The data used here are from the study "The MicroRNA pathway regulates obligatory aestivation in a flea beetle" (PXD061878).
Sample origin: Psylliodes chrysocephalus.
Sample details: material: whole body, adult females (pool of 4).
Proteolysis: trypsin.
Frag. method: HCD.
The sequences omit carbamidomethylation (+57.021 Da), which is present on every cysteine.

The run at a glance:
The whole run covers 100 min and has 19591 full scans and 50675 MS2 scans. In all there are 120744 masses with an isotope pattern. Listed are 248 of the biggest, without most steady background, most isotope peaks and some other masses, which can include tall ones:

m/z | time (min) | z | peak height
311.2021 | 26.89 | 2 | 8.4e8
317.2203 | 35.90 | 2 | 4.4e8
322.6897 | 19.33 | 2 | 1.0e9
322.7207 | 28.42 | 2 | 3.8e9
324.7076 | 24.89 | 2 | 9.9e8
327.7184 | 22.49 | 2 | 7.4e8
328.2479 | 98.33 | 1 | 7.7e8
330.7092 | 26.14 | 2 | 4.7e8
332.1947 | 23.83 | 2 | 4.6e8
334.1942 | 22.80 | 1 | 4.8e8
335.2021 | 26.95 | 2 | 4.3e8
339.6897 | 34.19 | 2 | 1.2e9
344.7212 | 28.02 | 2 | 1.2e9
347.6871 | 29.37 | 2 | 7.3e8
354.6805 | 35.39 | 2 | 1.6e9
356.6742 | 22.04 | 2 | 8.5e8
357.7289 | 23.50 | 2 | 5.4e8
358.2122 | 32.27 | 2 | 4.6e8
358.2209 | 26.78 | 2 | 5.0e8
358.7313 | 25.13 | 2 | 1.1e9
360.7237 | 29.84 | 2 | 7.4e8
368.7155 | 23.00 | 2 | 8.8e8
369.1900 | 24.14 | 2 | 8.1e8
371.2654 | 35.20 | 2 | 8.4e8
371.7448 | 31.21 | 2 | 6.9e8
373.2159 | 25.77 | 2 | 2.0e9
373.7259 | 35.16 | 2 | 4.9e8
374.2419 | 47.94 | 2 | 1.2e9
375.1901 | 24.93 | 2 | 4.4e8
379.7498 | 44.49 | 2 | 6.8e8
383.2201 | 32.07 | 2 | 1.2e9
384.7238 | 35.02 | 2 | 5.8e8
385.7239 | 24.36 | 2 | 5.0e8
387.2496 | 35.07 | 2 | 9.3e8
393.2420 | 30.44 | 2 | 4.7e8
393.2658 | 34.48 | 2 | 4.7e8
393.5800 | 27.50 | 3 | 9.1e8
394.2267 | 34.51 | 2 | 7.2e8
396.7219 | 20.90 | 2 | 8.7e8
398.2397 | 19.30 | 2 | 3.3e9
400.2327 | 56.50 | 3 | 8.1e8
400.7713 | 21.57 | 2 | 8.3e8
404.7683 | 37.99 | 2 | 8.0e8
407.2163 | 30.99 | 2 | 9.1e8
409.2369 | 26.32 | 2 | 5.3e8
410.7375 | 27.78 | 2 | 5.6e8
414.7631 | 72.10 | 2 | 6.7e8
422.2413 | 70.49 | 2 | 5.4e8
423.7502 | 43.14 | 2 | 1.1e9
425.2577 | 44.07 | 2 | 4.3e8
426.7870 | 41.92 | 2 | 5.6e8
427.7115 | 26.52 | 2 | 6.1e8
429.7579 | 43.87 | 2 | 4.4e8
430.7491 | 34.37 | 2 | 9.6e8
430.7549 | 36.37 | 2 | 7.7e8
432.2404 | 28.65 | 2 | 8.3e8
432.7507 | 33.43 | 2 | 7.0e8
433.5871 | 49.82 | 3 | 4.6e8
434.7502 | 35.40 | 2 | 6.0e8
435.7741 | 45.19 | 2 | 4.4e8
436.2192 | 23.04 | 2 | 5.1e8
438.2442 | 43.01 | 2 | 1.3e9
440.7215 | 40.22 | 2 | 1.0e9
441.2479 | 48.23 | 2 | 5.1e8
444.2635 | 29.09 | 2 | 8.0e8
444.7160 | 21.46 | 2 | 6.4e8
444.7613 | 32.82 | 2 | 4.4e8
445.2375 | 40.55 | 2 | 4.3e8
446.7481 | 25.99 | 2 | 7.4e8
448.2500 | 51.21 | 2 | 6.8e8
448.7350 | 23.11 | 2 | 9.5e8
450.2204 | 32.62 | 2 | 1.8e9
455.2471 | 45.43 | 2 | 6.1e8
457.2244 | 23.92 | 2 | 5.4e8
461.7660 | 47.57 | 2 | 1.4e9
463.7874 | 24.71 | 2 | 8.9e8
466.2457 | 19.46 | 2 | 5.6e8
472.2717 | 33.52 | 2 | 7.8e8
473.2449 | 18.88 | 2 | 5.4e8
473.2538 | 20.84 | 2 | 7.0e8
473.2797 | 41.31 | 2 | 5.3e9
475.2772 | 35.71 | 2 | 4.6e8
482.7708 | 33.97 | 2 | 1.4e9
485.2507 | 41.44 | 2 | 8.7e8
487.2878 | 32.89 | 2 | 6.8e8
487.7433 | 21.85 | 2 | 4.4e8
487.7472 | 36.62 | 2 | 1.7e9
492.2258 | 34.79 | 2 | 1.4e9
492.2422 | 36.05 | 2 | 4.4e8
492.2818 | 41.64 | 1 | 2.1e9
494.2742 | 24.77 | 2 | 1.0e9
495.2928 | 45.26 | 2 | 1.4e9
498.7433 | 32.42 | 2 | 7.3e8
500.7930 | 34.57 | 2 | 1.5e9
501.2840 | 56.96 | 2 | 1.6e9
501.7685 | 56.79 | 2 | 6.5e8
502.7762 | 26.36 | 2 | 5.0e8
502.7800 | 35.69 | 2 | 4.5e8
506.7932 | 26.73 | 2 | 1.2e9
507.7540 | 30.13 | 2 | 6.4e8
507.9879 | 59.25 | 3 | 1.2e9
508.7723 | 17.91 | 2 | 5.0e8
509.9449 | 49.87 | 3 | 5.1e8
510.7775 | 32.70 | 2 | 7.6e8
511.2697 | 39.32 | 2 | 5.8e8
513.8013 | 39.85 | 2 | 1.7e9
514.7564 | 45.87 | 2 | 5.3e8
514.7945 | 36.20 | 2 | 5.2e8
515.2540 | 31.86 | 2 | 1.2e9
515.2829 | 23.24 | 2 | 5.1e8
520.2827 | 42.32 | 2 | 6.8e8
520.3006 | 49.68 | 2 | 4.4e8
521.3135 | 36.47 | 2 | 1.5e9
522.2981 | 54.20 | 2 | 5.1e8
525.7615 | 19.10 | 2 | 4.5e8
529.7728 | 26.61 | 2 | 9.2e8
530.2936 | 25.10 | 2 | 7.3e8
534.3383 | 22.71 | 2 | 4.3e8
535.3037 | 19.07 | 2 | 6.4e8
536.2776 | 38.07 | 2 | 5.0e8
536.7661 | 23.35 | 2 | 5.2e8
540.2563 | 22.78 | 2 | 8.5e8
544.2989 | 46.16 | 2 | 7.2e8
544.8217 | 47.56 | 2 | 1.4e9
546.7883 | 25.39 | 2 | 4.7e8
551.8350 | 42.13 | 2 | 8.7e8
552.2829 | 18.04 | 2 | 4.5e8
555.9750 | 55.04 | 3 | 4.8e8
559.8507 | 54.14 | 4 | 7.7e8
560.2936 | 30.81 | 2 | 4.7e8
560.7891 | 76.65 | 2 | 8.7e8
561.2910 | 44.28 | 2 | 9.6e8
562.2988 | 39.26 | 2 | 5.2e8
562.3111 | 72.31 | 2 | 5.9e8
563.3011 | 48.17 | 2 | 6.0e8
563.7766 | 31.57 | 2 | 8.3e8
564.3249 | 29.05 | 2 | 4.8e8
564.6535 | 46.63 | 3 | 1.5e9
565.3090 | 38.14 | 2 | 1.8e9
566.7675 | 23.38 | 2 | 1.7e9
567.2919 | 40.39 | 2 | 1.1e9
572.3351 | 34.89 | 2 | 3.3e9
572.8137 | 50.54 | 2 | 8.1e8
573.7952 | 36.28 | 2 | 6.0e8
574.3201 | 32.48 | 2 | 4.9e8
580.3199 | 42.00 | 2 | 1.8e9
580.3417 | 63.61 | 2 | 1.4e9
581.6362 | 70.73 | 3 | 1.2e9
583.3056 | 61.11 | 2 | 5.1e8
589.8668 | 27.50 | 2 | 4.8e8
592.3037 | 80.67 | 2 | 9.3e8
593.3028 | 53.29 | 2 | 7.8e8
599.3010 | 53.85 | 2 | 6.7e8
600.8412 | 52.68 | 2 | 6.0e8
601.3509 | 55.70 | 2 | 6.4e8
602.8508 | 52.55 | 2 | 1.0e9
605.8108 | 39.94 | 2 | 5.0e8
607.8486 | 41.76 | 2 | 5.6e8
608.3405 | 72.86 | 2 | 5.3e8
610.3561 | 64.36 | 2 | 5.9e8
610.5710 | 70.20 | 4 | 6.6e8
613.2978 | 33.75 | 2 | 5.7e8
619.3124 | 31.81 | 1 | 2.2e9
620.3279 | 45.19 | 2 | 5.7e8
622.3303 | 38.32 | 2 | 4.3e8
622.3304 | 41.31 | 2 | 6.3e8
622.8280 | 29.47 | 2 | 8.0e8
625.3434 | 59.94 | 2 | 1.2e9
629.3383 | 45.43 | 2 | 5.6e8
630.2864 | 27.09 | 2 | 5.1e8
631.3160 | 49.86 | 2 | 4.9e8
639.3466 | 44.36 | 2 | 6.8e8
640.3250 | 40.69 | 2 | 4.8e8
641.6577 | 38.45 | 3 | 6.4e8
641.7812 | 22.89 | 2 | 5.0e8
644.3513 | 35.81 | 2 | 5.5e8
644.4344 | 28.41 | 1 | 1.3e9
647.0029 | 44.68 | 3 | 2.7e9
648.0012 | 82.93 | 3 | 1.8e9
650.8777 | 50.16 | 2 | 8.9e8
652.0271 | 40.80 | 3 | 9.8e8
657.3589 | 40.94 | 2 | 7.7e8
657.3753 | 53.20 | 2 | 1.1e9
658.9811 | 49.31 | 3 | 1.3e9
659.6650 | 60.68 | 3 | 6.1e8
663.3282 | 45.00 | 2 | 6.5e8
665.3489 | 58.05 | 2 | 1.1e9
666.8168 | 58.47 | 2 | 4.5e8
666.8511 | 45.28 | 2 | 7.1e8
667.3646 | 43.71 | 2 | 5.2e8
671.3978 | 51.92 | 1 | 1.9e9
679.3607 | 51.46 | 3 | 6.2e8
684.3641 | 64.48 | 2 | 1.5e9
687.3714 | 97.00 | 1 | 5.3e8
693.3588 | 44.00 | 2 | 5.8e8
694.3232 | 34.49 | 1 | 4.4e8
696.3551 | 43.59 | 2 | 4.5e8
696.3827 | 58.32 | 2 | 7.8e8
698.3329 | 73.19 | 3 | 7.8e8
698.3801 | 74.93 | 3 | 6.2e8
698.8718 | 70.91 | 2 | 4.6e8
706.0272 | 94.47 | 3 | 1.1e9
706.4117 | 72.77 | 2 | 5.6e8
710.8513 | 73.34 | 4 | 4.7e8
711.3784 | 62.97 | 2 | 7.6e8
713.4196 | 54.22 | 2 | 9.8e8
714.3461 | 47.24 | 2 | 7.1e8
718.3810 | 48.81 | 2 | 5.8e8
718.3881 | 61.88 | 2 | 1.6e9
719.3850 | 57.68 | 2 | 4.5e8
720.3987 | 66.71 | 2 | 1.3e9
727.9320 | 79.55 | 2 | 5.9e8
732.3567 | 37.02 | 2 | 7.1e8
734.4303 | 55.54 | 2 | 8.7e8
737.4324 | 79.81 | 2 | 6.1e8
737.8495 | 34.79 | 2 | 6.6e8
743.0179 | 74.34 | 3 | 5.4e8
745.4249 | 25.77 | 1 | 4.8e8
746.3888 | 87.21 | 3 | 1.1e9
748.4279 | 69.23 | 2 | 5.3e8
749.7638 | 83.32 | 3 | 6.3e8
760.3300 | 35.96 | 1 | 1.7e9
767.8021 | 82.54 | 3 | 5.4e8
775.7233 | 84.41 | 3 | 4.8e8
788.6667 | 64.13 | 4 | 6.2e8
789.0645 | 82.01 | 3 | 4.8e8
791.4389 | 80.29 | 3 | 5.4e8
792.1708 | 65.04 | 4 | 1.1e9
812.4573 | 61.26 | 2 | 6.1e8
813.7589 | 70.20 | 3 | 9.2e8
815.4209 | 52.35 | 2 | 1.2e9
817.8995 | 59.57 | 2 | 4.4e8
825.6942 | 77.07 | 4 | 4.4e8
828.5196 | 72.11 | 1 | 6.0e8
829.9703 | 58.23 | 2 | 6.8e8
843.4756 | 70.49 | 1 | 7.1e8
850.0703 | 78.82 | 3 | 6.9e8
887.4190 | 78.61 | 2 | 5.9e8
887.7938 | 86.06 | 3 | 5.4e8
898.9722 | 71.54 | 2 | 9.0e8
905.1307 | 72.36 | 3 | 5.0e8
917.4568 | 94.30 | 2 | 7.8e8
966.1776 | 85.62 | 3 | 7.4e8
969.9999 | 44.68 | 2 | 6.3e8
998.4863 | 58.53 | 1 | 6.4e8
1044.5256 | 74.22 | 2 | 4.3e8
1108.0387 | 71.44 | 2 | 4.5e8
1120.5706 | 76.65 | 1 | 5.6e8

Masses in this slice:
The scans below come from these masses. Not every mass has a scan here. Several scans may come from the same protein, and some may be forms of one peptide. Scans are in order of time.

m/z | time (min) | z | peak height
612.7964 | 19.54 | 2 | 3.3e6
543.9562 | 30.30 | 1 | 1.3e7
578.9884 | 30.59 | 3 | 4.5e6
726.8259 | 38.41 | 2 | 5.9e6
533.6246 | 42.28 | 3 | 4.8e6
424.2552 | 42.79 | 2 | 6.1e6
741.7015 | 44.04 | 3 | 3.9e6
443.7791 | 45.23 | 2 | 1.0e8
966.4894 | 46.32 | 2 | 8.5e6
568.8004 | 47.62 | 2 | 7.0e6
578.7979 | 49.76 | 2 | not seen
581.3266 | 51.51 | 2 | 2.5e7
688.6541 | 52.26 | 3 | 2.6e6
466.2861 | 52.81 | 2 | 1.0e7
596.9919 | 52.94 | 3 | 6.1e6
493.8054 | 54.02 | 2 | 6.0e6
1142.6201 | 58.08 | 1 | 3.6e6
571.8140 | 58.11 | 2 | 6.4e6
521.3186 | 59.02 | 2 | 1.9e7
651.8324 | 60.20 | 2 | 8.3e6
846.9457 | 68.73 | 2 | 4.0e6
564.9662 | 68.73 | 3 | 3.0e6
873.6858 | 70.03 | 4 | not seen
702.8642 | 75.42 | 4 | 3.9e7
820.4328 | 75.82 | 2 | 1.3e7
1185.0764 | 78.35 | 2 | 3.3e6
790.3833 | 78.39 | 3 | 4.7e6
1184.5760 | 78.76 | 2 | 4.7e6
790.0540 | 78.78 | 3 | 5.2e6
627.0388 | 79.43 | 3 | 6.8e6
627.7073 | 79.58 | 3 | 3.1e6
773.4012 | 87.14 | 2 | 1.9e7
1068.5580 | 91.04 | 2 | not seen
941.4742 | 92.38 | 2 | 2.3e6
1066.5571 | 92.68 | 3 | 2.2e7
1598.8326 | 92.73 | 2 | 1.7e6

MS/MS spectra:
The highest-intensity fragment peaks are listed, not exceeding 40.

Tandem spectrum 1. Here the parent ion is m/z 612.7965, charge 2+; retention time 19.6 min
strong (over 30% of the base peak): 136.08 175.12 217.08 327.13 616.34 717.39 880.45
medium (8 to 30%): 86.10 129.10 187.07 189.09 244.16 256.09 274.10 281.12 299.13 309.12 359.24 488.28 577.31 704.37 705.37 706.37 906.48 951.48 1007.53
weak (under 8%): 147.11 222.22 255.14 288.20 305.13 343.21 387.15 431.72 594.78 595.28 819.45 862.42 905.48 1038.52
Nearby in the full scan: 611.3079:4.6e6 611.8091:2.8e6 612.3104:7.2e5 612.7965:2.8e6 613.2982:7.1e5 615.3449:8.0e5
Annotated peaks: y1+ at 175.12, y2+ at 288.20, y3+ at 359.24, y4+ at 488.28, y5+ at 616.34, y6+ at 717.39, y7+ at 880.45, y8+ at 951.48, y9+ at 1038.52, b2+ at 187.07, b3+ at 274.10, y7-H2O+ at 862.42, y7-H2O++ at 431.72, b3-H2O+ at 256.09, b4-H2O+ at 327.13, immonium L/I at 86.10, immonium Y at 136.08
Rank 1: EGSAYTQEAIR, probability 0.99
Protein: Uncharacterized protein (PSYICH_LOCUS12329, A0A9P0GIT2)

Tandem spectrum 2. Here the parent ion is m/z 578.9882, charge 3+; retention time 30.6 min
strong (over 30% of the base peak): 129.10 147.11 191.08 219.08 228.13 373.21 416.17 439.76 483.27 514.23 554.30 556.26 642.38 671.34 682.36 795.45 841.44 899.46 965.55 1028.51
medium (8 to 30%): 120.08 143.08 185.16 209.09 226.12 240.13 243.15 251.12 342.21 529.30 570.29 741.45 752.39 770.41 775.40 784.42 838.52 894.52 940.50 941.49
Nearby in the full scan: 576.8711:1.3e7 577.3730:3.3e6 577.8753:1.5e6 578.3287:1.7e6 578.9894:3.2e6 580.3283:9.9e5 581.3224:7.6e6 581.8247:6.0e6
Annotated peaks: y1+ at 147.11, y4+ at 483.27, y5+ at 554.30, y6+ at 682.36, y7+ at 795.45, y8+ at 894.52, y9+ at 965.55, b2+ at 243.15, b3+ at 342.21, b6+ at 671.34, b7+ at 770.41, b8+ at 841.44, b9+ at 940.50, y1-H2O+ at 129.10, b2-NH3+ at 226.12, b7-H2O+ at 752.39
Rank 1: NKVEEAVAVLQAHQAK, probability 0.99
Protein: Polyadenylate-binding protein (PSYICH_LOCUS4465, A0A9P0CNQ4)

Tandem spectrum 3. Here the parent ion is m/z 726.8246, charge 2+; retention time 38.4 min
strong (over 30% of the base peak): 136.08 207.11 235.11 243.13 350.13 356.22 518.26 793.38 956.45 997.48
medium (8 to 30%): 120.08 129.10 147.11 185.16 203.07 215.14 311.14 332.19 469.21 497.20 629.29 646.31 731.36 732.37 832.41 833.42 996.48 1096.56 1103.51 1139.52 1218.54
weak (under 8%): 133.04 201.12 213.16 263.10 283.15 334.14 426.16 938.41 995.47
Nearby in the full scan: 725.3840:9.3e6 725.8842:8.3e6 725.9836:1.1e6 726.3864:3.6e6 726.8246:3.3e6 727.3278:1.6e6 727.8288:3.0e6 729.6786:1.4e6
Annotated peaks: y1+ at 147.11, y3+ at 332.19, y5+ at 518.26, y6+ at 646.31, y7+ at 793.38, y8+ at 956.45, y9+ at 1103.51, y10+ at 1218.54, b2+ at 235.11, b3+ at 350.13, b4+ at 497.20, y1-H2O+ at 129.10, y2-NH3+ at 201.12, y6-NH3+ at 629.29, a2+ at 207.11, a4+ at 469.21, internal DF at 263.10, internal FY-CO at 283.15, internal FY at 311.14, internal ADF at 334.14, immonium F at 120.08, immonium Y at 136.08
Rank 1: YADFYFQGENAK, probability 0.99
Protein: Carboxylesterase type B domain-containing protein (PSYICH_LOCUS13980, A0A9P0D7M9)

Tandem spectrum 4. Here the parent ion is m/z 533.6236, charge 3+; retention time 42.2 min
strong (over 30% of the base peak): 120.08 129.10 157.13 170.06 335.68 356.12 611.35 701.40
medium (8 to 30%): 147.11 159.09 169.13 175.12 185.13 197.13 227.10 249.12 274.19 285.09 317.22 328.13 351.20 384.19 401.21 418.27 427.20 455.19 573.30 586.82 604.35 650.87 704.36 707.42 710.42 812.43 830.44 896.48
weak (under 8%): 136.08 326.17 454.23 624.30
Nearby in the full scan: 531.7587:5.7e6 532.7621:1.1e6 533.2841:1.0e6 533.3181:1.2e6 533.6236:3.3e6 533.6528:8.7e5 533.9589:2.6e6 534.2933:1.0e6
Annotated peaks: y1+ at 147.11, y3+ at 317.22, y4+ at 418.27, y5+ at 604.35, y6+ at 701.40, y6++ at 351.20, y7+ at 830.44, b5+ at 573.30, b6++ at 335.68, y1-H2O+ at 129.10, y7-H2O+ at 812.43, internal EPV at 326.17, immonium F at 120.08, immonium W at 159.09
Rank 1: FKAPEPVEPWTGIK, probability 0.99
Protein: Carboxylesterase type B domain-containing protein (PSYICH_LOCUS13980, A0A9P0D7M9)

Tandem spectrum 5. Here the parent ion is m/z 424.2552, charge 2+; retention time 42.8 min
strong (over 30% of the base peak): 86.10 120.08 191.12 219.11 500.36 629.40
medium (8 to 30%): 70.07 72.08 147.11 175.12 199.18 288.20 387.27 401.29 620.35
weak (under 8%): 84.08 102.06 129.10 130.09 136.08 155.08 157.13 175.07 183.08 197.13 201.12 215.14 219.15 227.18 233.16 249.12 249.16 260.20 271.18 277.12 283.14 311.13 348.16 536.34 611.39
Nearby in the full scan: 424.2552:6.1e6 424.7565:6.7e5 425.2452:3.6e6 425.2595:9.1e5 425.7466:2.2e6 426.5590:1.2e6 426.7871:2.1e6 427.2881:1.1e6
Annotated peaks: y1+ at 175.12, y2+ at 288.20, y3+ at 387.27, y4+ at 500.36, y5+ at 629.40, b2+ at 219.11, b3+ at 348.16, y2-NH3+ at 271.18, y5-H2O+ at 611.39, a2+ at 191.12, internal FE-CO at 249.12, internal FE at 277.12, immonium V at 72.08, immonium L/I at 86.10, immonium E at 102.06, immonium F at 120.08
Rank 1: AFEIVLR, probability 0.99
Protein: MoaB/Mog domain-containing protein (PSYICH_LOCUS999, A0A9P0CEH3)

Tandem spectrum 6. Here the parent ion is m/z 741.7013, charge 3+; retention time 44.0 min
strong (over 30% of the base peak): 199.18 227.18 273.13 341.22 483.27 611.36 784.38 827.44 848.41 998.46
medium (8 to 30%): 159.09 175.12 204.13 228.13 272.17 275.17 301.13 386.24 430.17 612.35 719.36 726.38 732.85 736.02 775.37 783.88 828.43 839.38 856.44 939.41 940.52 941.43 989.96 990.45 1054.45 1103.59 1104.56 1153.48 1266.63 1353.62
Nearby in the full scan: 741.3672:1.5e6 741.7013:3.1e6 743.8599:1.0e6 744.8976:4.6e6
Annotated peaks: y1+ at 175.12, y2+ at 272.17, y4+ at 483.27, y5+ at 611.36, y6+ at 726.38, y7+ at 827.44, y8+ at 940.52, y9+ at 1103.59, y10+ at 1266.63, y12++ at 719.36, y13++ at 783.88, y14++ at 848.41, y15++ at 941.43, y16++ at 998.46, b2+ at 227.18, b3+ at 341.22, y13-NH3++ at 775.37, y14-H2O++ at 839.38, y16-NH3++ at 989.96, b8-NH3+ at 939.41, a2+ at 199.18, internal IN at 228.13, internal NW-CO at 273.13, internal NW at 301.13, immonium W at 159.09, y13++ isotope at 784.38, y16-NH3++ isotope at 990.45
Rank 1: IINWEEGNYYITDKPNPR picked at isotope +1, probability 0.99
Protein: long-chain-fatty-acid--CoA ligase (PSYICH_LOCUS5757, A0A9P0GBF2)

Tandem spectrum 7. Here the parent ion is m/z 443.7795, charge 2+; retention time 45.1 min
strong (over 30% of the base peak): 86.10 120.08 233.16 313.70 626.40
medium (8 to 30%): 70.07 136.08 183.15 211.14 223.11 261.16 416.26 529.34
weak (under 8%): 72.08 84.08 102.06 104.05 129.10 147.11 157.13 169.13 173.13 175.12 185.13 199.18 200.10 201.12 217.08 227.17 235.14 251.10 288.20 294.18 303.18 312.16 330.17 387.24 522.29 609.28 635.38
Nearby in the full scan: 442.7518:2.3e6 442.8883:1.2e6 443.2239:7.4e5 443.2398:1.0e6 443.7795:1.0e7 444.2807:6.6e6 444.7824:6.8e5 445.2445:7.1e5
Annotated peaks: y1+ at 175.12, y2+ at 303.18, y3+ at 416.26, y4+ at 529.34, y5+ at 626.40, y5++ at 313.70, y6++ at 387.24, b2+ at 261.16, a2+ at 233.16, internal PL-CO at 183.15, internal LI-CO at 199.18, internal PL at 211.14, internal LI at 227.17, immonium P at 70.07, immonium L/I at 86.10, immonium F at 120.08
Rank 1: LFPLIQR, probability 0.99
Protein: Polyadenylate-binding protein (PSYICH_LOCUS4465, A0A9P0CNQ4)

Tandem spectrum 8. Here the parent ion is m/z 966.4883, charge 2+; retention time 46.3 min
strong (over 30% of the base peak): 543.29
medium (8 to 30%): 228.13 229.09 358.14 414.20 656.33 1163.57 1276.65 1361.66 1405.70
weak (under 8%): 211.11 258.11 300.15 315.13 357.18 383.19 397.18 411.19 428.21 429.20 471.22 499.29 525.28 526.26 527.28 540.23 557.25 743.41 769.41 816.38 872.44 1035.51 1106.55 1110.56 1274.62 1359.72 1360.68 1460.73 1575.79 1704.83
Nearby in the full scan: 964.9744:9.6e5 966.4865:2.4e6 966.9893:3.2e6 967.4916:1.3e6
Annotated peaks: y5+ at 543.29, y7+ at 743.41, y8+ at 872.44, y9+ at 1035.51, y10+ at 1106.55, y11+ at 1163.57, y12+ at 1276.65, y13+ at 1405.70, y15+ at 1575.79, y16+ at 1704.83, b2+ at 228.13, b3+ at 357.18, b4+ at 414.20, b5+ at 527.28, b6+ at 656.33, b7+ at 769.41, y5-NH3+ at 526.26, b2-NH3+ at 211.11, a5+ at 499.29, internal QE at 258.11, internal EGI at 300.15, internal QEG at 315.13, internal PGNQ at 397.18, internal QEGI at 428.21, internal EGIE at 429.20
Rank 1: VQEGIEIGAYESIPGNQK, probability 0.99
Protein: Uncharacterized protein (PSYICH_LOCUS12329, A0A9P0GIT2)

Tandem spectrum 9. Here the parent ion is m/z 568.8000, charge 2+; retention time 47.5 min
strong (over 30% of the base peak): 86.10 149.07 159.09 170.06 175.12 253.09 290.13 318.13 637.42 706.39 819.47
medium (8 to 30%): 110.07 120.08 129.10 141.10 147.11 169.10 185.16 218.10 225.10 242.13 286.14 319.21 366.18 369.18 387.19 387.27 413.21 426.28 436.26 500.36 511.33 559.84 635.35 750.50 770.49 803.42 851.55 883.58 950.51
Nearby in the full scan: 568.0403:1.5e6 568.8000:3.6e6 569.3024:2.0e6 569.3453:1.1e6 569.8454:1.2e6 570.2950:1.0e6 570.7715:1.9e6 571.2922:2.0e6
Annotated peaks: y1+ at 147.11, y4+ at 436.26, y6+ at 635.35, y7+ at 706.39, y8+ at 819.47, y9+ at 950.51, b2+ at 318.13, y1-H2O+ at 129.10, a2+ at 290.13, immonium L/I at 86.10, immonium F at 120.08, immonium W at 159.09
Rank 1: WMIAAQAAFK, probability 0.99
Protein: long-chain-fatty-acid--CoA ligase (PSYICH_LOCUS5757, A0A9P0GBF2)
Likely interfering peptide: DGLTIHLVIR [z=2] - y1+ at 175.12, b3+ at 286.14, b4+ at 387.19, y3+ at 387.27, y4+ at 500.36, y5+ at 637.42, y7+ at 851.55

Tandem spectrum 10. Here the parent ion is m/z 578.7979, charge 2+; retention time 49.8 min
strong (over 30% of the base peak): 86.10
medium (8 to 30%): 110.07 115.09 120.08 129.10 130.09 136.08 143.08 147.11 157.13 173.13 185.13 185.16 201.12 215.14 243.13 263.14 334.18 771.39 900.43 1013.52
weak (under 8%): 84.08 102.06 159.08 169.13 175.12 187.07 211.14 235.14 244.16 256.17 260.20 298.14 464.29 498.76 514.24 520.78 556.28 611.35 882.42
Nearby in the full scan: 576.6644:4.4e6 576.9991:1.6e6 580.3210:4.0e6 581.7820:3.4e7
Annotated peaks: y1+ at 147.11, y2+ at 260.20, y4+ at 464.29, y5+ at 611.35, y6+ at 771.39, y7+ at 900.43, y8+ at 1013.52, b2+ at 143.08, b3+ at 256.17, y1-H2O+ at 129.10, y1-NH3+ at 130.09, y7-H2O+ at 882.42, a2+ at 115.09, internal AI-CO at 157.13, internal AI at 185.13, internal IE-CO at 215.14, internal IE at 243.13, immonium K-NH3 at 84.08, immonium L/I at 86.10, immonium E at 102.06, immonium F at 120.08
Rank 1: AAIECFGFIK picked at isotope +1, probability 0.99
Protein: MoaB/Mog domain-containing protein (PSYICH_LOCUS999, A0A9P0CEH3)

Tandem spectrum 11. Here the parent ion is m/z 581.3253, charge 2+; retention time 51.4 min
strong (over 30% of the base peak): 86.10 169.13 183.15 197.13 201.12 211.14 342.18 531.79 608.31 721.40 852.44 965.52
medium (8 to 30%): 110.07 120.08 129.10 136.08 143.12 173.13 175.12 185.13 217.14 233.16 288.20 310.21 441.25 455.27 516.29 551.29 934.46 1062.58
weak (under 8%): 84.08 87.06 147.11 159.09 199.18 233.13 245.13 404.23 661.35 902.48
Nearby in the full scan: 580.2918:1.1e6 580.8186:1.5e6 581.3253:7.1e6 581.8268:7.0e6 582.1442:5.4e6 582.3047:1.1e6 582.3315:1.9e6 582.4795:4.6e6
Annotated peaks: y1+ at 175.12, y3+ at 404.23, y4+ at 551.29, y5+ at 608.31, y6+ at 721.40, y7+ at 852.44, y8+ at 965.52, y9+ at 1062.58, y9++ at 531.79, b2+ at 197.13, b3+ at 310.21, b4+ at 441.25, a2+ at 169.13, internal PI-CO at 183.15, internal PI at 211.14, internal IM-CO at 217.14, internal IM at 245.13, internal PIM at 342.18, internal PIML at 455.27, immonium L/I at 86.10, immonium F at 120.08
Rank 1: VPIMLGFTQR, probability 0.99
Protein: Carboxylesterase type B domain-containing protein (PSYICH_LOCUS13980, A0A9P0D7M9)

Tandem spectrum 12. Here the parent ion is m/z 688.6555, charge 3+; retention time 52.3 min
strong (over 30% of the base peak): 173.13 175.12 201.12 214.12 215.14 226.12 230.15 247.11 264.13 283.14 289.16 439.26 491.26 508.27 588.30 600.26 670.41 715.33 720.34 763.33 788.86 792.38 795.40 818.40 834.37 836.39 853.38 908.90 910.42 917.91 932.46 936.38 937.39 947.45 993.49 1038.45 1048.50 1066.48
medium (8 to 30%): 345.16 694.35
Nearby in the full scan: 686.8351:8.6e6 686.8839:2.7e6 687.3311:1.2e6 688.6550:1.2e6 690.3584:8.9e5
Annotated peaks: y1+ at 175.12, y3+ at 508.27, y4+ at 694.35, y5+ at 795.40, y6+ at 910.42, y10++ at 715.33, y11++ at 788.86, y12++ at 853.38, y13++ at 917.91, b2+ at 230.15, y13-H2O++ at 908.90
Rank 1: TKEEFFEDKDTWWFR, probability 0.99
Protein: long-chain-fatty-acid--CoA ligase (PSYICH_LOCUS5757, A0A9P0GBF2)

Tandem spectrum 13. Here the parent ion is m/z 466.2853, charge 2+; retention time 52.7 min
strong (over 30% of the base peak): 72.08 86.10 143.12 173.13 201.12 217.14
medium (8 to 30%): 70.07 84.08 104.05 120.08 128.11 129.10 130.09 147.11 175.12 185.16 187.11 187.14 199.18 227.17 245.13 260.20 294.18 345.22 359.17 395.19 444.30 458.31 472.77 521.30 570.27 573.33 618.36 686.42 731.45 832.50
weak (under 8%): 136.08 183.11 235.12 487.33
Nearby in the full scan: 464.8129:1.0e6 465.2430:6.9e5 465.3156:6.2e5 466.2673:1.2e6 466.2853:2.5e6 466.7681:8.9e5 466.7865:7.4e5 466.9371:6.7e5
Annotated peaks: y1+ at 147.11, y2+ at 260.20, y4+ at 487.33, y5+ at 618.36, y6+ at 731.45, y7+ at 832.50, b2+ at 201.12, y1-H2O+ at 129.10, y1-NH3+ at 130.09, b2-H2O+ at 183.11, a2+ at 173.13, internal LL-CO at 199.18, internal LM-CO at 217.14, internal LL at 227.17, internal LM at 245.13, internal LMN at 359.17, immonium V at 72.08, immonium K-NH3 at 84.08, immonium L/I at 86.10, immonium M at 104.05
Rank 1: VTLMNLLK, probability 0.99
Protein: MoaB/Mog domain-containing protein (PSYICH_LOCUS999, A0A9P0CEH3)

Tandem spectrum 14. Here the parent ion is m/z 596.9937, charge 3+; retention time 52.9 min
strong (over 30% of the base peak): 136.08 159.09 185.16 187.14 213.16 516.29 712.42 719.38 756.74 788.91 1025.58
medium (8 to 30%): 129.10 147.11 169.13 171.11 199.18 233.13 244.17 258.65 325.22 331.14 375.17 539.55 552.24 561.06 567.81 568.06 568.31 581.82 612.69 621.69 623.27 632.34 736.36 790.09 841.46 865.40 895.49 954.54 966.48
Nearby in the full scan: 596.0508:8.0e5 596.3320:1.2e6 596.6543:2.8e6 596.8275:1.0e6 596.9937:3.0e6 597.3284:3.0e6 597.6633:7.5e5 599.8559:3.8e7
Annotated peaks: y4+ at 516.29, y4++ at 258.65, y6+ at 712.42, y7+ at 841.46, y8+ at 954.54, y9+ at 1025.58, y10++ at 581.82, y14++ at 788.91, b2+ at 213.16, a2+ at 185.16
Rank 1: VLAEDVHALEPVPPFR, probability 0.90
Protein: MoaB/Mog domain-containing protein (PSYICH_LOCUS999, A0A9P0CEH3)

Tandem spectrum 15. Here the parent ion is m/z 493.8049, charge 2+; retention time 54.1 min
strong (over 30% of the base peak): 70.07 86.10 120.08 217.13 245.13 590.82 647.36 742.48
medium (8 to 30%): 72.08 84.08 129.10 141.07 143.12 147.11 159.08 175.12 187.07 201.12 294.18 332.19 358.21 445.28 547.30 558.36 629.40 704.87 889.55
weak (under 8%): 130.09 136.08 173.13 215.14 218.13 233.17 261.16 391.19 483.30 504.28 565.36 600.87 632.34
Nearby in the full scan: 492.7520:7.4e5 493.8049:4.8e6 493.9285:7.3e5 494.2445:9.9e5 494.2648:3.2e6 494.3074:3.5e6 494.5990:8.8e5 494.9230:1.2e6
Annotated peaks: none made
Rank 1: unidentified

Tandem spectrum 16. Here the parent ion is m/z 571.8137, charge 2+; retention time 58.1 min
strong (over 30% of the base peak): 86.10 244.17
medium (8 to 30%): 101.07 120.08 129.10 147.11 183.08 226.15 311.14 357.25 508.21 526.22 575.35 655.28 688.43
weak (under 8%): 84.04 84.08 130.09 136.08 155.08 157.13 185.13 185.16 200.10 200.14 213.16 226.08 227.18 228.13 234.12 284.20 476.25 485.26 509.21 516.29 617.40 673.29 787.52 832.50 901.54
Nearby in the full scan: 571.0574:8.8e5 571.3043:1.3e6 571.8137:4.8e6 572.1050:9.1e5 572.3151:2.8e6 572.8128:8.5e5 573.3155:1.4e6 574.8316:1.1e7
Annotated peaks: y1+ at 147.11, y2+ at 244.17, y3+ at 357.25, y5+ at 617.40, y7+ at 832.50, y9++ at 516.29, b2+ at 183.08, b3+ at 311.14, b5+ at 526.22, b6+ at 673.29, y1-H2O+ at 129.10, y1-NH3+ at 130.09, y2-H2O+ at 226.15, b5-H2O+ at 508.21, b6-H2O+ at 655.28, a1+ at 84.04, a2+ at 155.08, internal AQ at 200.10, internal LI at 227.18, internal NTFL at 476.25, immonium K-NH3 at 84.08, immonium L/I at 86.10, immonium Q at 101.07, immonium F at 120.08
Rank 1: (pyro)-QAQNTFLIPK, probability 0.99
Protein: Uncharacterized protein (PSYICH_LOCUS12329, A0A9P0GIT2)

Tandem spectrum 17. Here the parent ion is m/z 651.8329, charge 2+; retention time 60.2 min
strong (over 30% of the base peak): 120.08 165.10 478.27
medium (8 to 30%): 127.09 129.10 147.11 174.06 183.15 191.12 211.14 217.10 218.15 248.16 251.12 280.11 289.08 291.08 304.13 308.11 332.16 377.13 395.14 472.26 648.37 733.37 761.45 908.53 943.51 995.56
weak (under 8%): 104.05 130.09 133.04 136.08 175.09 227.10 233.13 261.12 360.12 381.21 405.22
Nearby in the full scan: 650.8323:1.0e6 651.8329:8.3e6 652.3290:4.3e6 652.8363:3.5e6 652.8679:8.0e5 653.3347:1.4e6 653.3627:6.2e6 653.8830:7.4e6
Annotated peaks: y1+ at 147.11, y2+ at 218.15, y3+ at 381.21, y4+ at 478.27, y6+ at 648.37, y7+ at 761.45, y8+ at 908.53, y9+ at 995.56, b2+ at 308.11, b3+ at 395.14, y1-H2O+ at 129.10, y1-NH3+ at 130.09, b3-H2O+ at 377.13, a2+ at 280.11, internal IP-CO at 183.15, internal IP at 211.14, internal PY-CO at 233.13, internal PY at 261.12, internal PYA at 332.16, internal SFLG at 405.22, immonium F at 120.08, immonium C(cam) at 133.04, immonium Y at 136.08
Rank 1: FCSFLGIPYAK, probability 0.99
Protein: Carboxylesterase type B domain-containing protein (PSYICH_LOCUS13980, A0A9P0D7M9)

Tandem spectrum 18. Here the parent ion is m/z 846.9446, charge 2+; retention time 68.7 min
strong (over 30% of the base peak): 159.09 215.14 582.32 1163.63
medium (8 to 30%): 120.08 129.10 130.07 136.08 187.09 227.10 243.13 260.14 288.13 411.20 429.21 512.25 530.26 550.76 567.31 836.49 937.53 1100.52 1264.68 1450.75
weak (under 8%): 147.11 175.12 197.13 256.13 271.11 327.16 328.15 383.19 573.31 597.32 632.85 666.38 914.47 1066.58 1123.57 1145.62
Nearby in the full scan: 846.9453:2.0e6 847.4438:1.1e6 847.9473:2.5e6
Annotated peaks: y1+ at 147.11, y5+ at 567.31, y6+ at 666.38, y8+ at 836.49, y9+ at 937.53, y10+ at 1066.58, y11+ at 1163.63, y11++ at 582.32, y12+ at 1264.68, y13+ at 1450.75, b2+ at 243.13, b3+ at 429.21, b4+ at 530.26, y1-H2O+ at 129.10, y11-H2O+ at 1145.62, y11-H2O++ at 573.31, b3-H2O+ at 411.20, b4-H2O+ at 512.25, a2+ at 215.14, internal PE at 227.10, internal WT-CO at 260.14, internal WT at 288.13, internal TPE at 328.15, internal PETGLV at 597.32, immonium F at 120.08, immonium W at 159.09
Rank 1: EIWTPETGLVTATFK, probability 0.99
Protein: long-chain-fatty-acid--CoA ligase (PSYICH_LOCUS5757, A0A9P0GBF2)

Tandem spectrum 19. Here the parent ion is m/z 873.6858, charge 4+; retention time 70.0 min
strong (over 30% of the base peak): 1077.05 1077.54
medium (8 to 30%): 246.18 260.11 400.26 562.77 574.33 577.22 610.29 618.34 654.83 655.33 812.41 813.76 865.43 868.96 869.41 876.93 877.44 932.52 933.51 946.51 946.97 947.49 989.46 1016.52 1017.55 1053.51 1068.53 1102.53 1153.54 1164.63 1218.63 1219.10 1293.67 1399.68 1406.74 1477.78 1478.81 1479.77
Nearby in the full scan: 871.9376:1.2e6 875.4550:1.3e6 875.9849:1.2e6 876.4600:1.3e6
Annotated peaks: y2+ at 246.18, y5+ at 618.34, y8+ at 946.51, y9+ at 1017.55, y10+ at 1164.63, y11+ at 1293.67, y12+ at 1406.74, y13+ at 1477.78, y17++ at 946.97, y19++ at 1077.05, y21++ at 1218.63, b10+ at 1053.51, y19-NH3++ at 1068.53, y19++ isotope at 1077.54
Rank 1: AIMQSGTLHNPWPYSNDVALEFAQSIKEDVK picked at isotope +3, probability 0.85 or another sequence or form, probability 0.15
Protein: Carboxylesterase type B domain-containing protein (PSYICH_LOCUS13980, A0A9P0D7M9)

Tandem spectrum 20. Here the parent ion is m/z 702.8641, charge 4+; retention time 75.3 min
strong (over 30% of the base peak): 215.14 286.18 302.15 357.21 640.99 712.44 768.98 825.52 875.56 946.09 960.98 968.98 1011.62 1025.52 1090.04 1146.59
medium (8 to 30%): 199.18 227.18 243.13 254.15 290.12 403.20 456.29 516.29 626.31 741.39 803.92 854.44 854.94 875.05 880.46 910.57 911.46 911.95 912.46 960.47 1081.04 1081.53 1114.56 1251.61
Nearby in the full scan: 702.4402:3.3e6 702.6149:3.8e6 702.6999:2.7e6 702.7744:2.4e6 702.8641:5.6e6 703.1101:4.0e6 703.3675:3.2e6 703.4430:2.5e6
Annotated peaks: y6+ at 741.39, y9+ at 1114.56, y10+ at 1251.61, y10++ at 626.31, y13++ at 803.92, y14++ at 854.44, y15++ at 911.46, y16++ at 968.98, y17++ at 1025.52, y18++ at 1090.04, y19++ at 1146.59, b2+ at 215.14, b4+ at 403.20, b5+ at 516.29, y16-NH3++ at 960.47, y18-H2O++ at 1081.04, y18-NH3++ at 1081.53, b3-H2O+ at 254.15, internal LL-CO at 199.18, internal LL at 227.18, internal LE at 243.13, internal TGM at 290.12, internal GML at 302.15, y14++ isotope at 854.94, y16-NH3++ isotope at 960.98
Rank 1: ITGMLLEIDNTELLHMLEHQESLK picked at isotope +1, probability 0.99
Protein: Polyadenylate-binding protein (PSYICH_LOCUS4465, A0A9P0CNQ4)

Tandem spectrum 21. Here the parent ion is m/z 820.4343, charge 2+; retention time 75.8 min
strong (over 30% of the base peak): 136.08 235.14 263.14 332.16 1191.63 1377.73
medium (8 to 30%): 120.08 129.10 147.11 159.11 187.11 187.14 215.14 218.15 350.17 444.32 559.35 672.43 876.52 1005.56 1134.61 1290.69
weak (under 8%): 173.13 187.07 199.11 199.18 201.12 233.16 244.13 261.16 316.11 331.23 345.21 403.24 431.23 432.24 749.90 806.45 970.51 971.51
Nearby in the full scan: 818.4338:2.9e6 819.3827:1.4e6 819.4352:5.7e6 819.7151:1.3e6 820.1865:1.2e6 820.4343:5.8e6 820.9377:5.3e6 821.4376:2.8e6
Annotated peaks: y1+ at 147.11, y2+ at 218.15, y3+ at 331.23, y4+ at 444.32, y5+ at 559.35, y6+ at 672.43, y8+ at 876.52, y9+ at 1005.56, y10+ at 1134.61, y11+ at 1191.63, y12+ at 1290.69, y13+ at 1377.73, b2+ at 263.14, b3+ at 350.17, y1-H2O+ at 129.10, y2-NH3+ at 201.12, b3-H2O+ at 332.16, b4-H2O+ at 431.23, a2+ at 235.14, internal VS-CO at 159.11, internal GE at 187.07, internal VS at 187.11, internal FL-CO at 233.16, internal SVG at 244.13, internal FL at 261.16, internal GEE at 316.11, immonium F at 120.08, immonium Y at 136.08
Rank 1: YVSVGEEGFLDLLAK, probability 0.99
Protein: Uncharacterized protein (PSYICH_LOCUS3394, A0A9P0GA12)

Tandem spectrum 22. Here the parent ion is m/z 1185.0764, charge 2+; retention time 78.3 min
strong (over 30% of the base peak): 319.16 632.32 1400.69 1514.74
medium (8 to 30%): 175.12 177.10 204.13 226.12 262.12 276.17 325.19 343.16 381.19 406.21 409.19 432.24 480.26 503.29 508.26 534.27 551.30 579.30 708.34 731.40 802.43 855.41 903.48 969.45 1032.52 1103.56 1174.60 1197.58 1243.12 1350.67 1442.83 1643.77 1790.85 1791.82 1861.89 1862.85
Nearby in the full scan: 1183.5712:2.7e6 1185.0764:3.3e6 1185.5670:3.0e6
Annotated peaks: y2+ at 204.13, y3+ at 319.16, y4+ at 432.24, y5+ at 503.29, y6+ at 632.32, y7+ at 731.40, y8+ at 802.43, y9+ at 903.48, y10+ at 1032.52, y11+ at 1103.56, y12+ at 1174.60, y14+ at 1400.69, y15+ at 1514.74, y16+ at 1643.77, y17+ at 1790.85, y18+ at 1861.89, b3+ at 262.12, b4+ at 409.19, b5+ at 508.26, b6+ at 579.30, b8+ at 855.41, b9+ at 969.45, a2+ at 177.10, a4+ at 381.19, a6+ at 551.30
Rank 1: GFGFVAFENPEAAETAVEALN(deam)GK, probability 0.90
Protein: Polyadenylate-binding protein (PSYICH_LOCUS4465, A0A9P0CNQ4)

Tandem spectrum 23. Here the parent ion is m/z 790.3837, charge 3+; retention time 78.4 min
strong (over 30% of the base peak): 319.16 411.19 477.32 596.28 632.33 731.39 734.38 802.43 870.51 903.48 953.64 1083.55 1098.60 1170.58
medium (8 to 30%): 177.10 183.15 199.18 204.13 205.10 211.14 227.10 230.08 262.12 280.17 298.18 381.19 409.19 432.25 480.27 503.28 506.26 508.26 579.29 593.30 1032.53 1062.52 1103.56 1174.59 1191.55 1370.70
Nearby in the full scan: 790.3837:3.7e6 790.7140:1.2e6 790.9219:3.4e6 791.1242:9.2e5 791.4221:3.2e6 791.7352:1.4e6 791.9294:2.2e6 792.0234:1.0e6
The same neutral mass as scan 22, in a different charge state and at about the same time. Recurring here: scan 22's y4+, y5+, y6+, y7+, y8+, y9+, y10+ and y11+.
Annotated peaks: y2+ at 204.13, y3+ at 319.16, y4+ at 432.25, y5+ at 503.28, y6+ at 632.33, y7+ at 731.39, y8+ at 802.43, y9+ at 903.48, y10+ at 1032.53, y11+ at 1103.56, b2+ at 205.10, b3+ at 262.12, b4+ at 409.19, b5+ at 508.26, b6+ at 579.29, a2+ at 177.10, a4+ at 381.19
Rank 1: GFGFVAFENPEAAETAVEALN(deam)GK, probability 0.99
Protein: Polyadenylate-binding protein (PSYICH_LOCUS4465, A0A9P0CNQ4)

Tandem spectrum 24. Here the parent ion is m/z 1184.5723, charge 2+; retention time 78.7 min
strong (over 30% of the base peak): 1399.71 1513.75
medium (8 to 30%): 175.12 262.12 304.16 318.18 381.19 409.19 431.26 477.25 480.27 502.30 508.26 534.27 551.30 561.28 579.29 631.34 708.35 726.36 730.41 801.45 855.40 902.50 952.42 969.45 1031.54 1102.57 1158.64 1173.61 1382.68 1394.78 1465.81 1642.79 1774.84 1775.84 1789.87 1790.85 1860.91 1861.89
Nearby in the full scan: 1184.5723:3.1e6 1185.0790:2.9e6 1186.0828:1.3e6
Against scan 23, this peptide measures about 1.00 Da lighter. The peaks in common include scan 23's b3+, b4+, b5+ and b6+. Shifted by that mass: scan 23's y7+ to 730.41, y8+ to 801.45, y9+ to 902.50, y10+ to 1031.54, y11+ to 1102.57.
Annotated peaks: y3+ at 318.18, y4+ at 431.26, y5+ at 502.30, y6+ at 631.34, y7+ at 730.41, y8+ at 801.45, y9+ at 902.50, y10+ at 1031.54, y11+ at 1102.57, y12+ at 1173.61, y14+ at 1399.71, y15+ at 1513.75, y16+ at 1642.79, y17+ at 1789.87, y18+ at 1860.91, b3+ at 262.12, b4+ at 409.19, b5+ at 508.26, b6+ at 579.29, b7+ at 726.36, b8+ at 855.40, b9+ at 969.45, y14-NH3+ at 1382.68, b6-H2O+ at 561.28, b7-H2O+ at 708.35, b9-NH3+ at 952.42, a4+ at 381.19, a6+ at 551.30, internal GFV at 304.16
Rank 1: GFGFVAFENPEAAETAVEALNGK, probability 0.99
Protein: Polyadenylate-binding protein (PSYICH_LOCUS4465, A0A9P0CNQ4)

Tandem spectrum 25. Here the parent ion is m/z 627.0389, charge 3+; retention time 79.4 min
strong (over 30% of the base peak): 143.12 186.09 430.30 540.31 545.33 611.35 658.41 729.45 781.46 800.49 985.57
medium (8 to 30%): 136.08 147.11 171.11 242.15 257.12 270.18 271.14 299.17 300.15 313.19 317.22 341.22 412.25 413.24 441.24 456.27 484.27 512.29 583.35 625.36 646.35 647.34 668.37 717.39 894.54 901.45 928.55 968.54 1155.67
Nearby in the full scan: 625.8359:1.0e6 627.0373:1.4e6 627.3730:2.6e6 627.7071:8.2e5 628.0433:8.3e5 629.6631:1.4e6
Annotated peaks: y1+ at 147.11, y3+ at 317.22, y4+ at 430.30, y5+ at 545.33, y6+ at 658.41, y7+ at 729.45, y8+ at 800.49, y9+ at 928.55, y10+ at 985.57, y12+ at 1155.67, b3+ at 270.18, b4+ at 341.22, b5+ at 412.25, b6+ at 540.31, b7+ at 611.35, b9+ at 781.46, b10+ at 894.54, y10-NH3+ at 968.54, internal GI-CO at 143.12, internal GI at 171.11, internal GQ at 186.09, internal GIA at 242.15, internal GQA at 257.12, internal AAQ at 271.14, internal IGQ at 299.17, internal ALD at 300.15, internal QAL at 313.19, internal ALDL at 413.24
Rank 1: VGIAAQALGIGQAALDLAVK, probability 0.99
Protein: Short-chain specific acyl-CoA dehydrogenase, mitochondrial (PSYICH_LOCUS5072, A0A9P0CPT1)

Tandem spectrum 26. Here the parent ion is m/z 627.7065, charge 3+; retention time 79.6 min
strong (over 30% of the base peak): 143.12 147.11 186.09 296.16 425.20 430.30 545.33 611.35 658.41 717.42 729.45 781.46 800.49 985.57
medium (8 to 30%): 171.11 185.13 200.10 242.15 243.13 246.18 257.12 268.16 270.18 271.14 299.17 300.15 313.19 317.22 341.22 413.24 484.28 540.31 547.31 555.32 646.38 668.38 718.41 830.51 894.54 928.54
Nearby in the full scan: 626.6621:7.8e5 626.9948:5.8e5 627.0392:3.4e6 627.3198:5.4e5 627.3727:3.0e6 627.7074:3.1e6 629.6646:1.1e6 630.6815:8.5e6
Annotated peaks: y1+ at 147.11, y2+ at 246.18, y3+ at 317.22, y4+ at 430.30, y5+ at 545.33, y6+ at 658.41, y7+ at 729.45, y8+ at 800.49, y9+ at 928.54, y10+ at 985.57, b3+ at 270.18, b4+ at 341.22, b6+ at 540.31, b7+ at 611.35, b9+ at 781.46, b10+ at 894.54, internal GI-CO at 143.12, internal GI at 171.11, internal IA at 185.13, internal GQ at 186.09, internal AQ at 200.10, internal GIA at 242.15, internal GQA at 257.12, internal AAQ at 271.14, internal IGQ at 299.17, internal ALD at 300.15, internal QAL at 313.19, internal ALDL at 413.24
Rank 1: VGIAAQALGIGQAALDLAVK picked at isotope +2, probability 0.99
Protein: Short-chain specific acyl-CoA dehydrogenase, mitochondrial (PSYICH_LOCUS5072, A0A9P0CPT1)

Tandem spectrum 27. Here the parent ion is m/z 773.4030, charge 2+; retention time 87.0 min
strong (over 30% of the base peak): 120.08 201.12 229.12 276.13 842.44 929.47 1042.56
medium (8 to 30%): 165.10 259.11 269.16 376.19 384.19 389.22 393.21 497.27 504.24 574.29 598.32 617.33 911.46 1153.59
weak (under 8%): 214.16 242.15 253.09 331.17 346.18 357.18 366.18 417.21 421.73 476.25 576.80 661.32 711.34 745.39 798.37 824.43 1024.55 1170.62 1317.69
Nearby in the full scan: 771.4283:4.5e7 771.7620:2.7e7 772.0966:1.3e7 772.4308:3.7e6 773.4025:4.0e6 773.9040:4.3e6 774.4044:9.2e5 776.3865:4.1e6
Annotated peaks: y2+ at 269.16, y3+ at 384.19, y4+ at 497.27, y5+ at 598.32, y6+ at 745.39, y7+ at 842.44, y7++ at 421.73, y8+ at 929.47, y9+ at 1042.56, y10+ at 1170.62, y11+ at 1317.69, b2+ at 229.12, b3+ at 376.19, b4+ at 504.24, b5+ at 617.33, y3-H2O+ at 366.18, y7-H2O+ at 824.43, y8-H2O+ at 911.46, y9-H2O+ at 1024.55, y10-NH3+ at 1153.59, y10-H2O++ at 576.80, a2+ at 201.12, a4+ at 476.25, internal QL-CO at 214.16, internal QL at 242.15, internal DH at 253.09, internal FQ at 276.13, internal PFT at 346.18, internal IFQ at 389.22, internal PFTID at 574.29, internal PFTIDH at 711.34, immonium F at 120.08
Rank 1: DIFQLSPFTIDHL, probability 0.99
Protein: Carboxylesterase type B domain-containing protein (PSYICH_LOCUS13980, A0A9P0D7M9)

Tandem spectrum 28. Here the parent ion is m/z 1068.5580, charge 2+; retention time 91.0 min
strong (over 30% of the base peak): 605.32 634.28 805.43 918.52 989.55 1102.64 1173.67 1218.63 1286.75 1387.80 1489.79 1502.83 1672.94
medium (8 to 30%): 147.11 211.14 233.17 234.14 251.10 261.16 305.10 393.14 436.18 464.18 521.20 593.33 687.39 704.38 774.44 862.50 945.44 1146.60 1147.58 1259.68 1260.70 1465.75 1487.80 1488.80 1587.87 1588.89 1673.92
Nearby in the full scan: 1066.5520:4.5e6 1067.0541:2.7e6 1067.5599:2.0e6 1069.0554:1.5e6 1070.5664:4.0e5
Annotated peaks: y1+ at 147.11, y2+ at 234.14, y6+ at 704.38, y7+ at 805.43, y8+ at 918.52, y9+ at 989.55, y10+ at 1102.64, y11+ at 1173.67, y13+ at 1387.80, y14+ at 1502.83, y16+ at 1672.94, b4+ at 393.14, b5+ at 464.18, b6+ at 521.20, b7+ at 634.28, b10-H2O+ at 945.44, a2+ at 251.10, a5+ at 436.18
Rank 1: DYGGAGLDTLALALTVEEISK, probability 0.99
Protein: Short-chain specific acyl-CoA dehydrogenase, mitochondrial (PSYICH_LOCUS5072, A0A9P0CPT1)

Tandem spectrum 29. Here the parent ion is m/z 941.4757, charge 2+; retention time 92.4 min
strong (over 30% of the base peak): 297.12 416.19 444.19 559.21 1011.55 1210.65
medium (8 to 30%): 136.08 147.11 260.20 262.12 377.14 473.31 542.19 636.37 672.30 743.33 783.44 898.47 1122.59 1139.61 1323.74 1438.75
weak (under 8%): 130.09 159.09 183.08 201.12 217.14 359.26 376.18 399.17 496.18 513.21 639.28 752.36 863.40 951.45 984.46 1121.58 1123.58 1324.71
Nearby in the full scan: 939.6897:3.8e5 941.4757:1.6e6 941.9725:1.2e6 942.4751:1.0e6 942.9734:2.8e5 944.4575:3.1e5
Annotated peaks: y1+ at 147.11, y2+ at 260.20, y3+ at 359.26, y4+ at 473.31, y5+ at 636.37, y6+ at 783.44, y7+ at 898.47, y8+ at 1011.55, y9+ at 1139.61, y10+ at 1210.65, y11+ at 1323.74, y12+ at 1438.75, b2+ at 183.08, b3+ at 297.12, b4+ at 444.19, b5+ at 559.21, b6+ at 672.30, b7+ at 743.33, b9+ at 984.46, y1-NH3+ at 130.09, y9-H2O+ at 1121.58, y9-NH3+ at 1122.59, b5-NH3+ at 542.19, a4+ at 416.19, internal NF at 262.12, internal FDL at 376.18, immonium Y at 136.08
Rank 1: (pyro)-QANFDLAQLDFYNVLK, probability 0.99
Protein: J domain-containing protein (PSYICH_LOCUS8408, A0A9P0GAP4)

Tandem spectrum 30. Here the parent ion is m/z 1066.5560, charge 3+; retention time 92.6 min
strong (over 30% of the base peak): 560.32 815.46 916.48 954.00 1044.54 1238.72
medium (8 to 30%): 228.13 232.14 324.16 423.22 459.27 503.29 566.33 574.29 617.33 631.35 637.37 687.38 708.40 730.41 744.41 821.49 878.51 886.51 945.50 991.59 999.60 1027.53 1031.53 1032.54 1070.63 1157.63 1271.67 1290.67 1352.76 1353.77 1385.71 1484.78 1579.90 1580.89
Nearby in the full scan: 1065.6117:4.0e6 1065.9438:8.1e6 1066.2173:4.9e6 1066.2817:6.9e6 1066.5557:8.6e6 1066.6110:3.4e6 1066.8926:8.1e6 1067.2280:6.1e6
Annotated peaks: y2+ at 232.14, y4+ at 459.27, y5+ at 574.29, y6+ at 687.38, y8+ at 916.48, y9+ at 1044.54, y10+ at 1157.63, y11+ at 1271.67, y12+ at 1385.71, y17++ at 954.00, b2+ at 228.13, b5+ at 617.33, b6+ at 730.41, b11+ at 1290.67, b13+ at 1484.78, y17-NH3++ at 945.50, internal PPE at 324.16, internal PPEV at 423.22
Rank 1: INLFEILGDQFPPEVVNNLQTQIDQVGR picked at isotope +1, probability 0.95
Protein: Uncharacterized protein (PSYICH_LOCUS12329, A0A9P0GIT2)

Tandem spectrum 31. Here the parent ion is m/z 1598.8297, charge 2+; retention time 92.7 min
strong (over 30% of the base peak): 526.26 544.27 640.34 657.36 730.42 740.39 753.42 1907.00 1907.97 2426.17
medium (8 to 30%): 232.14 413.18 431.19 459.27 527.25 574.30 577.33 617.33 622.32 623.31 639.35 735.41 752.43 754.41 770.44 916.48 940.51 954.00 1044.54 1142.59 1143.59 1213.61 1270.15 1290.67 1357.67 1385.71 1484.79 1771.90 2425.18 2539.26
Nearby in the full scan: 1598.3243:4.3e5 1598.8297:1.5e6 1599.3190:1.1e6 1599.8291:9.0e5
Annotated peaks: y2+ at 232.14, y4+ at 459.27, y5+ at 574.30, y8+ at 916.48, y9+ at 1044.54, y12+ at 1385.71, y17+ at 1907.00, y17++ at 954.00, b5+ at 617.33, b6+ at 730.42, b10+ at 1143.59, b11+ at 1290.67, b13+ at 1484.79, b17-H2O+ at 1907.97
Rank 1: INLFEILGDQFPPEVVNNLQTQIDQVGR, probability 0.90
Protein: Uncharacterized protein (PSYICH_LOCUS12329, A0A9P0GIT2)

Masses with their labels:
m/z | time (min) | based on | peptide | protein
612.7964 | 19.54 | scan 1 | EGSAYTQEAIR | Uncharacterized protein (A0A9P0GIT2)
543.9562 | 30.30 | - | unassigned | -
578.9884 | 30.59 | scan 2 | NKVEEAVAVLQAHQAK | Polyadenylate-binding protein (A0A9P0CNQ4)
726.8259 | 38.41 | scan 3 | YADFYFQGENAK | Carboxylesterase type B domain-containing protein (A0A9P0D7M9)
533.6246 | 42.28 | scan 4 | FKAPEPVEPWTGIK | Carboxylesterase type B domain-containing protein (A0A9P0D7M9)
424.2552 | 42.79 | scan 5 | AFEIVLR | MoaB/Mog domain-containing protein (A0A9P0CEH3)
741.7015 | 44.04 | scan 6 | IINWEEGNYYITDKPNPR picked at isotope +1 | long-chain-fatty-acid--CoA ligase (A0A9P0GBF2)
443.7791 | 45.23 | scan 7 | LFPLIQR | Polyadenylate-binding protein (A0A9P0CNQ4)
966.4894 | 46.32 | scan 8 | VQEGIEIGAYESIPGNQK | Uncharacterized protein (A0A9P0GIT2)
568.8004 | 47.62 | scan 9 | WMIAAQAAFK | long-chain-fatty-acid--CoA ligase (A0A9P0GBF2)
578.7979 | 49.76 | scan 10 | AAIECFGFIK picked at isotope +1 | MoaB/Mog domain-containing protein (A0A9P0CEH3)
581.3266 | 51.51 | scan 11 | VPIMLGFTQR | Carboxylesterase type B domain-containing protein (A0A9P0D7M9)
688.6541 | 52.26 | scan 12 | TKEEFFEDKDTWWFR | long-chain-fatty-acid--CoA ligase (A0A9P0GBF2)
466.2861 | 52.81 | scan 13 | VTLMNLLK | MoaB/Mog domain-containing protein (A0A9P0CEH3)
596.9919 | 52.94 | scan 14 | VLAEDVHALEPVPPFR | MoaB/Mog domain-containing protein (A0A9P0CEH3)
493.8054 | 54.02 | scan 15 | unassigned | -
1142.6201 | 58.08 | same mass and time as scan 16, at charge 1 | (pyro)-QAQNTFLIPK | Uncharacterized protein (A0A9P0GIT2)
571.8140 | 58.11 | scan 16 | (pyro)-QAQNTFLIPK | Uncharacterized protein (A0A9P0GIT2)
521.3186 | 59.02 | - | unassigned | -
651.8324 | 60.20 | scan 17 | FCSFLGIPYAK | Carboxylesterase type B domain-containing protein (A0A9P0D7M9)
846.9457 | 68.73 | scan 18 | EIWTPETGLVTATFK | long-chain-fatty-acid--CoA ligase (A0A9P0GBF2)
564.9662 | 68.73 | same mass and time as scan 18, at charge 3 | EIWTPETGLVTATFK | long-chain-fatty-acid--CoA ligase (A0A9P0GBF2)
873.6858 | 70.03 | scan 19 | AIMQSGTLHNPWPYSNDVALEFAQSIKEDVK picked at isotope +3 | Carboxylesterase type B domain-containing protein (A0A9P0D7M9)
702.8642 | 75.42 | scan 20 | ITGMLLEIDNTELLHMLEHQESLK picked at isotope +1 | Polyadenylate-binding protein (A0A9P0CNQ4)
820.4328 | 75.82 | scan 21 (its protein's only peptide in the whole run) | YVSVGEEGFLDLLAK | Uncharacterized protein (A0A9P0GA12) (rests on one peptide)
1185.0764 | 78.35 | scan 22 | GFGFVAFENPEAAETAVEALN(deam)GK | Polyadenylate-binding protein (A0A9P0CNQ4)
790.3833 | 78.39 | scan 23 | GFGFVAFENPEAAETAVEALN(deam)GK | Polyadenylate-binding protein (A0A9P0CNQ4)
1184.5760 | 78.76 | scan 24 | GFGFVAFENPEAAETAVEALNGK | Polyadenylate-binding protein (A0A9P0CNQ4)
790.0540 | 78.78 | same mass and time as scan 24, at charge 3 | GFGFVAFENPEAAETAVEALNGK | Polyadenylate-binding protein (A0A9P0CNQ4)
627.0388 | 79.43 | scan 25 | VGIAAQALGIGQAALDLAVK | Short-chain specific acyl-CoA dehydrogenase, mitochondrial (A0A9P0CPT1)
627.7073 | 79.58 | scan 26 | VGIAAQALGIGQAALDLAVK picked at isotope +2 | Short-chain specific acyl-CoA dehydrogenase, mitochondrial (A0A9P0CPT1)
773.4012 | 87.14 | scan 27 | DIFQLSPFTIDHL | Carboxylesterase type B domain-containing protein (A0A9P0D7M9)
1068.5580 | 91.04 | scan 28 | DYGGAGLDTLALALTVEEISK | Short-chain specific acyl-CoA dehydrogenase, mitochondrial (A0A9P0CPT1)
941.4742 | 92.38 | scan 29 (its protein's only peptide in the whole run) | (pyro)-QANFDLAQLDFYNVLK | J domain-containing protein (A0A9P0GAP4) (rests on one peptide)
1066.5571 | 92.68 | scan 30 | INLFEILGDQFPPEVVNNLQTQIDQVGR picked at isotope +1 | Uncharacterized protein (A0A9P0GIT2)
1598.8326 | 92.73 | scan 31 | INLFEILGDQFPPEVVNNLQTQIDQVGR | Uncharacterized protein (A0A9P0GIT2)

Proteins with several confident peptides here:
- Scans 1, 8, 16, 30 and 31: 4 peptides of Uncharacterized protein (PSYICH_LOCUS12329, A0A9P0GIT2). These scans cover residues 20-40 and 47-92 of its 93 residues.
- Scans 2, 7, 20, 22, 23 and 24: 4 peptides of Polyadenylate-binding protein (PSYICH_LOCUS4465, A0A9P0CNQ4). These scans cover residues 233-255, 562-568 and 577-616 of its 626 residues.
- Scans 3, 4, 11, 17, 19 and 27: 6 peptides of Carboxylesterase type B domain-containing protein (PSYICH_LOCUS13980, A0A9P0D7M9). These scans cover residues 51-61, 69-82, 239-269, 332-341, 390-401 and 545-557 of its 557 residues.
- Scans 5, 10, 13 and 14: 4 peptides of MoaB/Mog domain-containing protein (PSYICH_LOCUS999, A0A9P0CEH3). These scans cover residues 137-146, 213-219, 239-254 and 414-421 of its 620 residues.
- Scans 6, 9, 12 and 18: 4 peptides of long-chain-fatty-acid--CoA ligase (PSYICH_LOCUS5757, A0A9P0GBF2). These scans cover residues 170-179, 560-577, 598-612 and 738-752 of its 771 residues.
- Scans 25, 26 and 28: 2 peptides of Short-chain specific acyl-CoA dehydrogenase, mitochondrial (PSYICH_LOCUS5072, A0A9P0CPT1). These scans cover residues 81-101 and 267-286 of its 407 residues.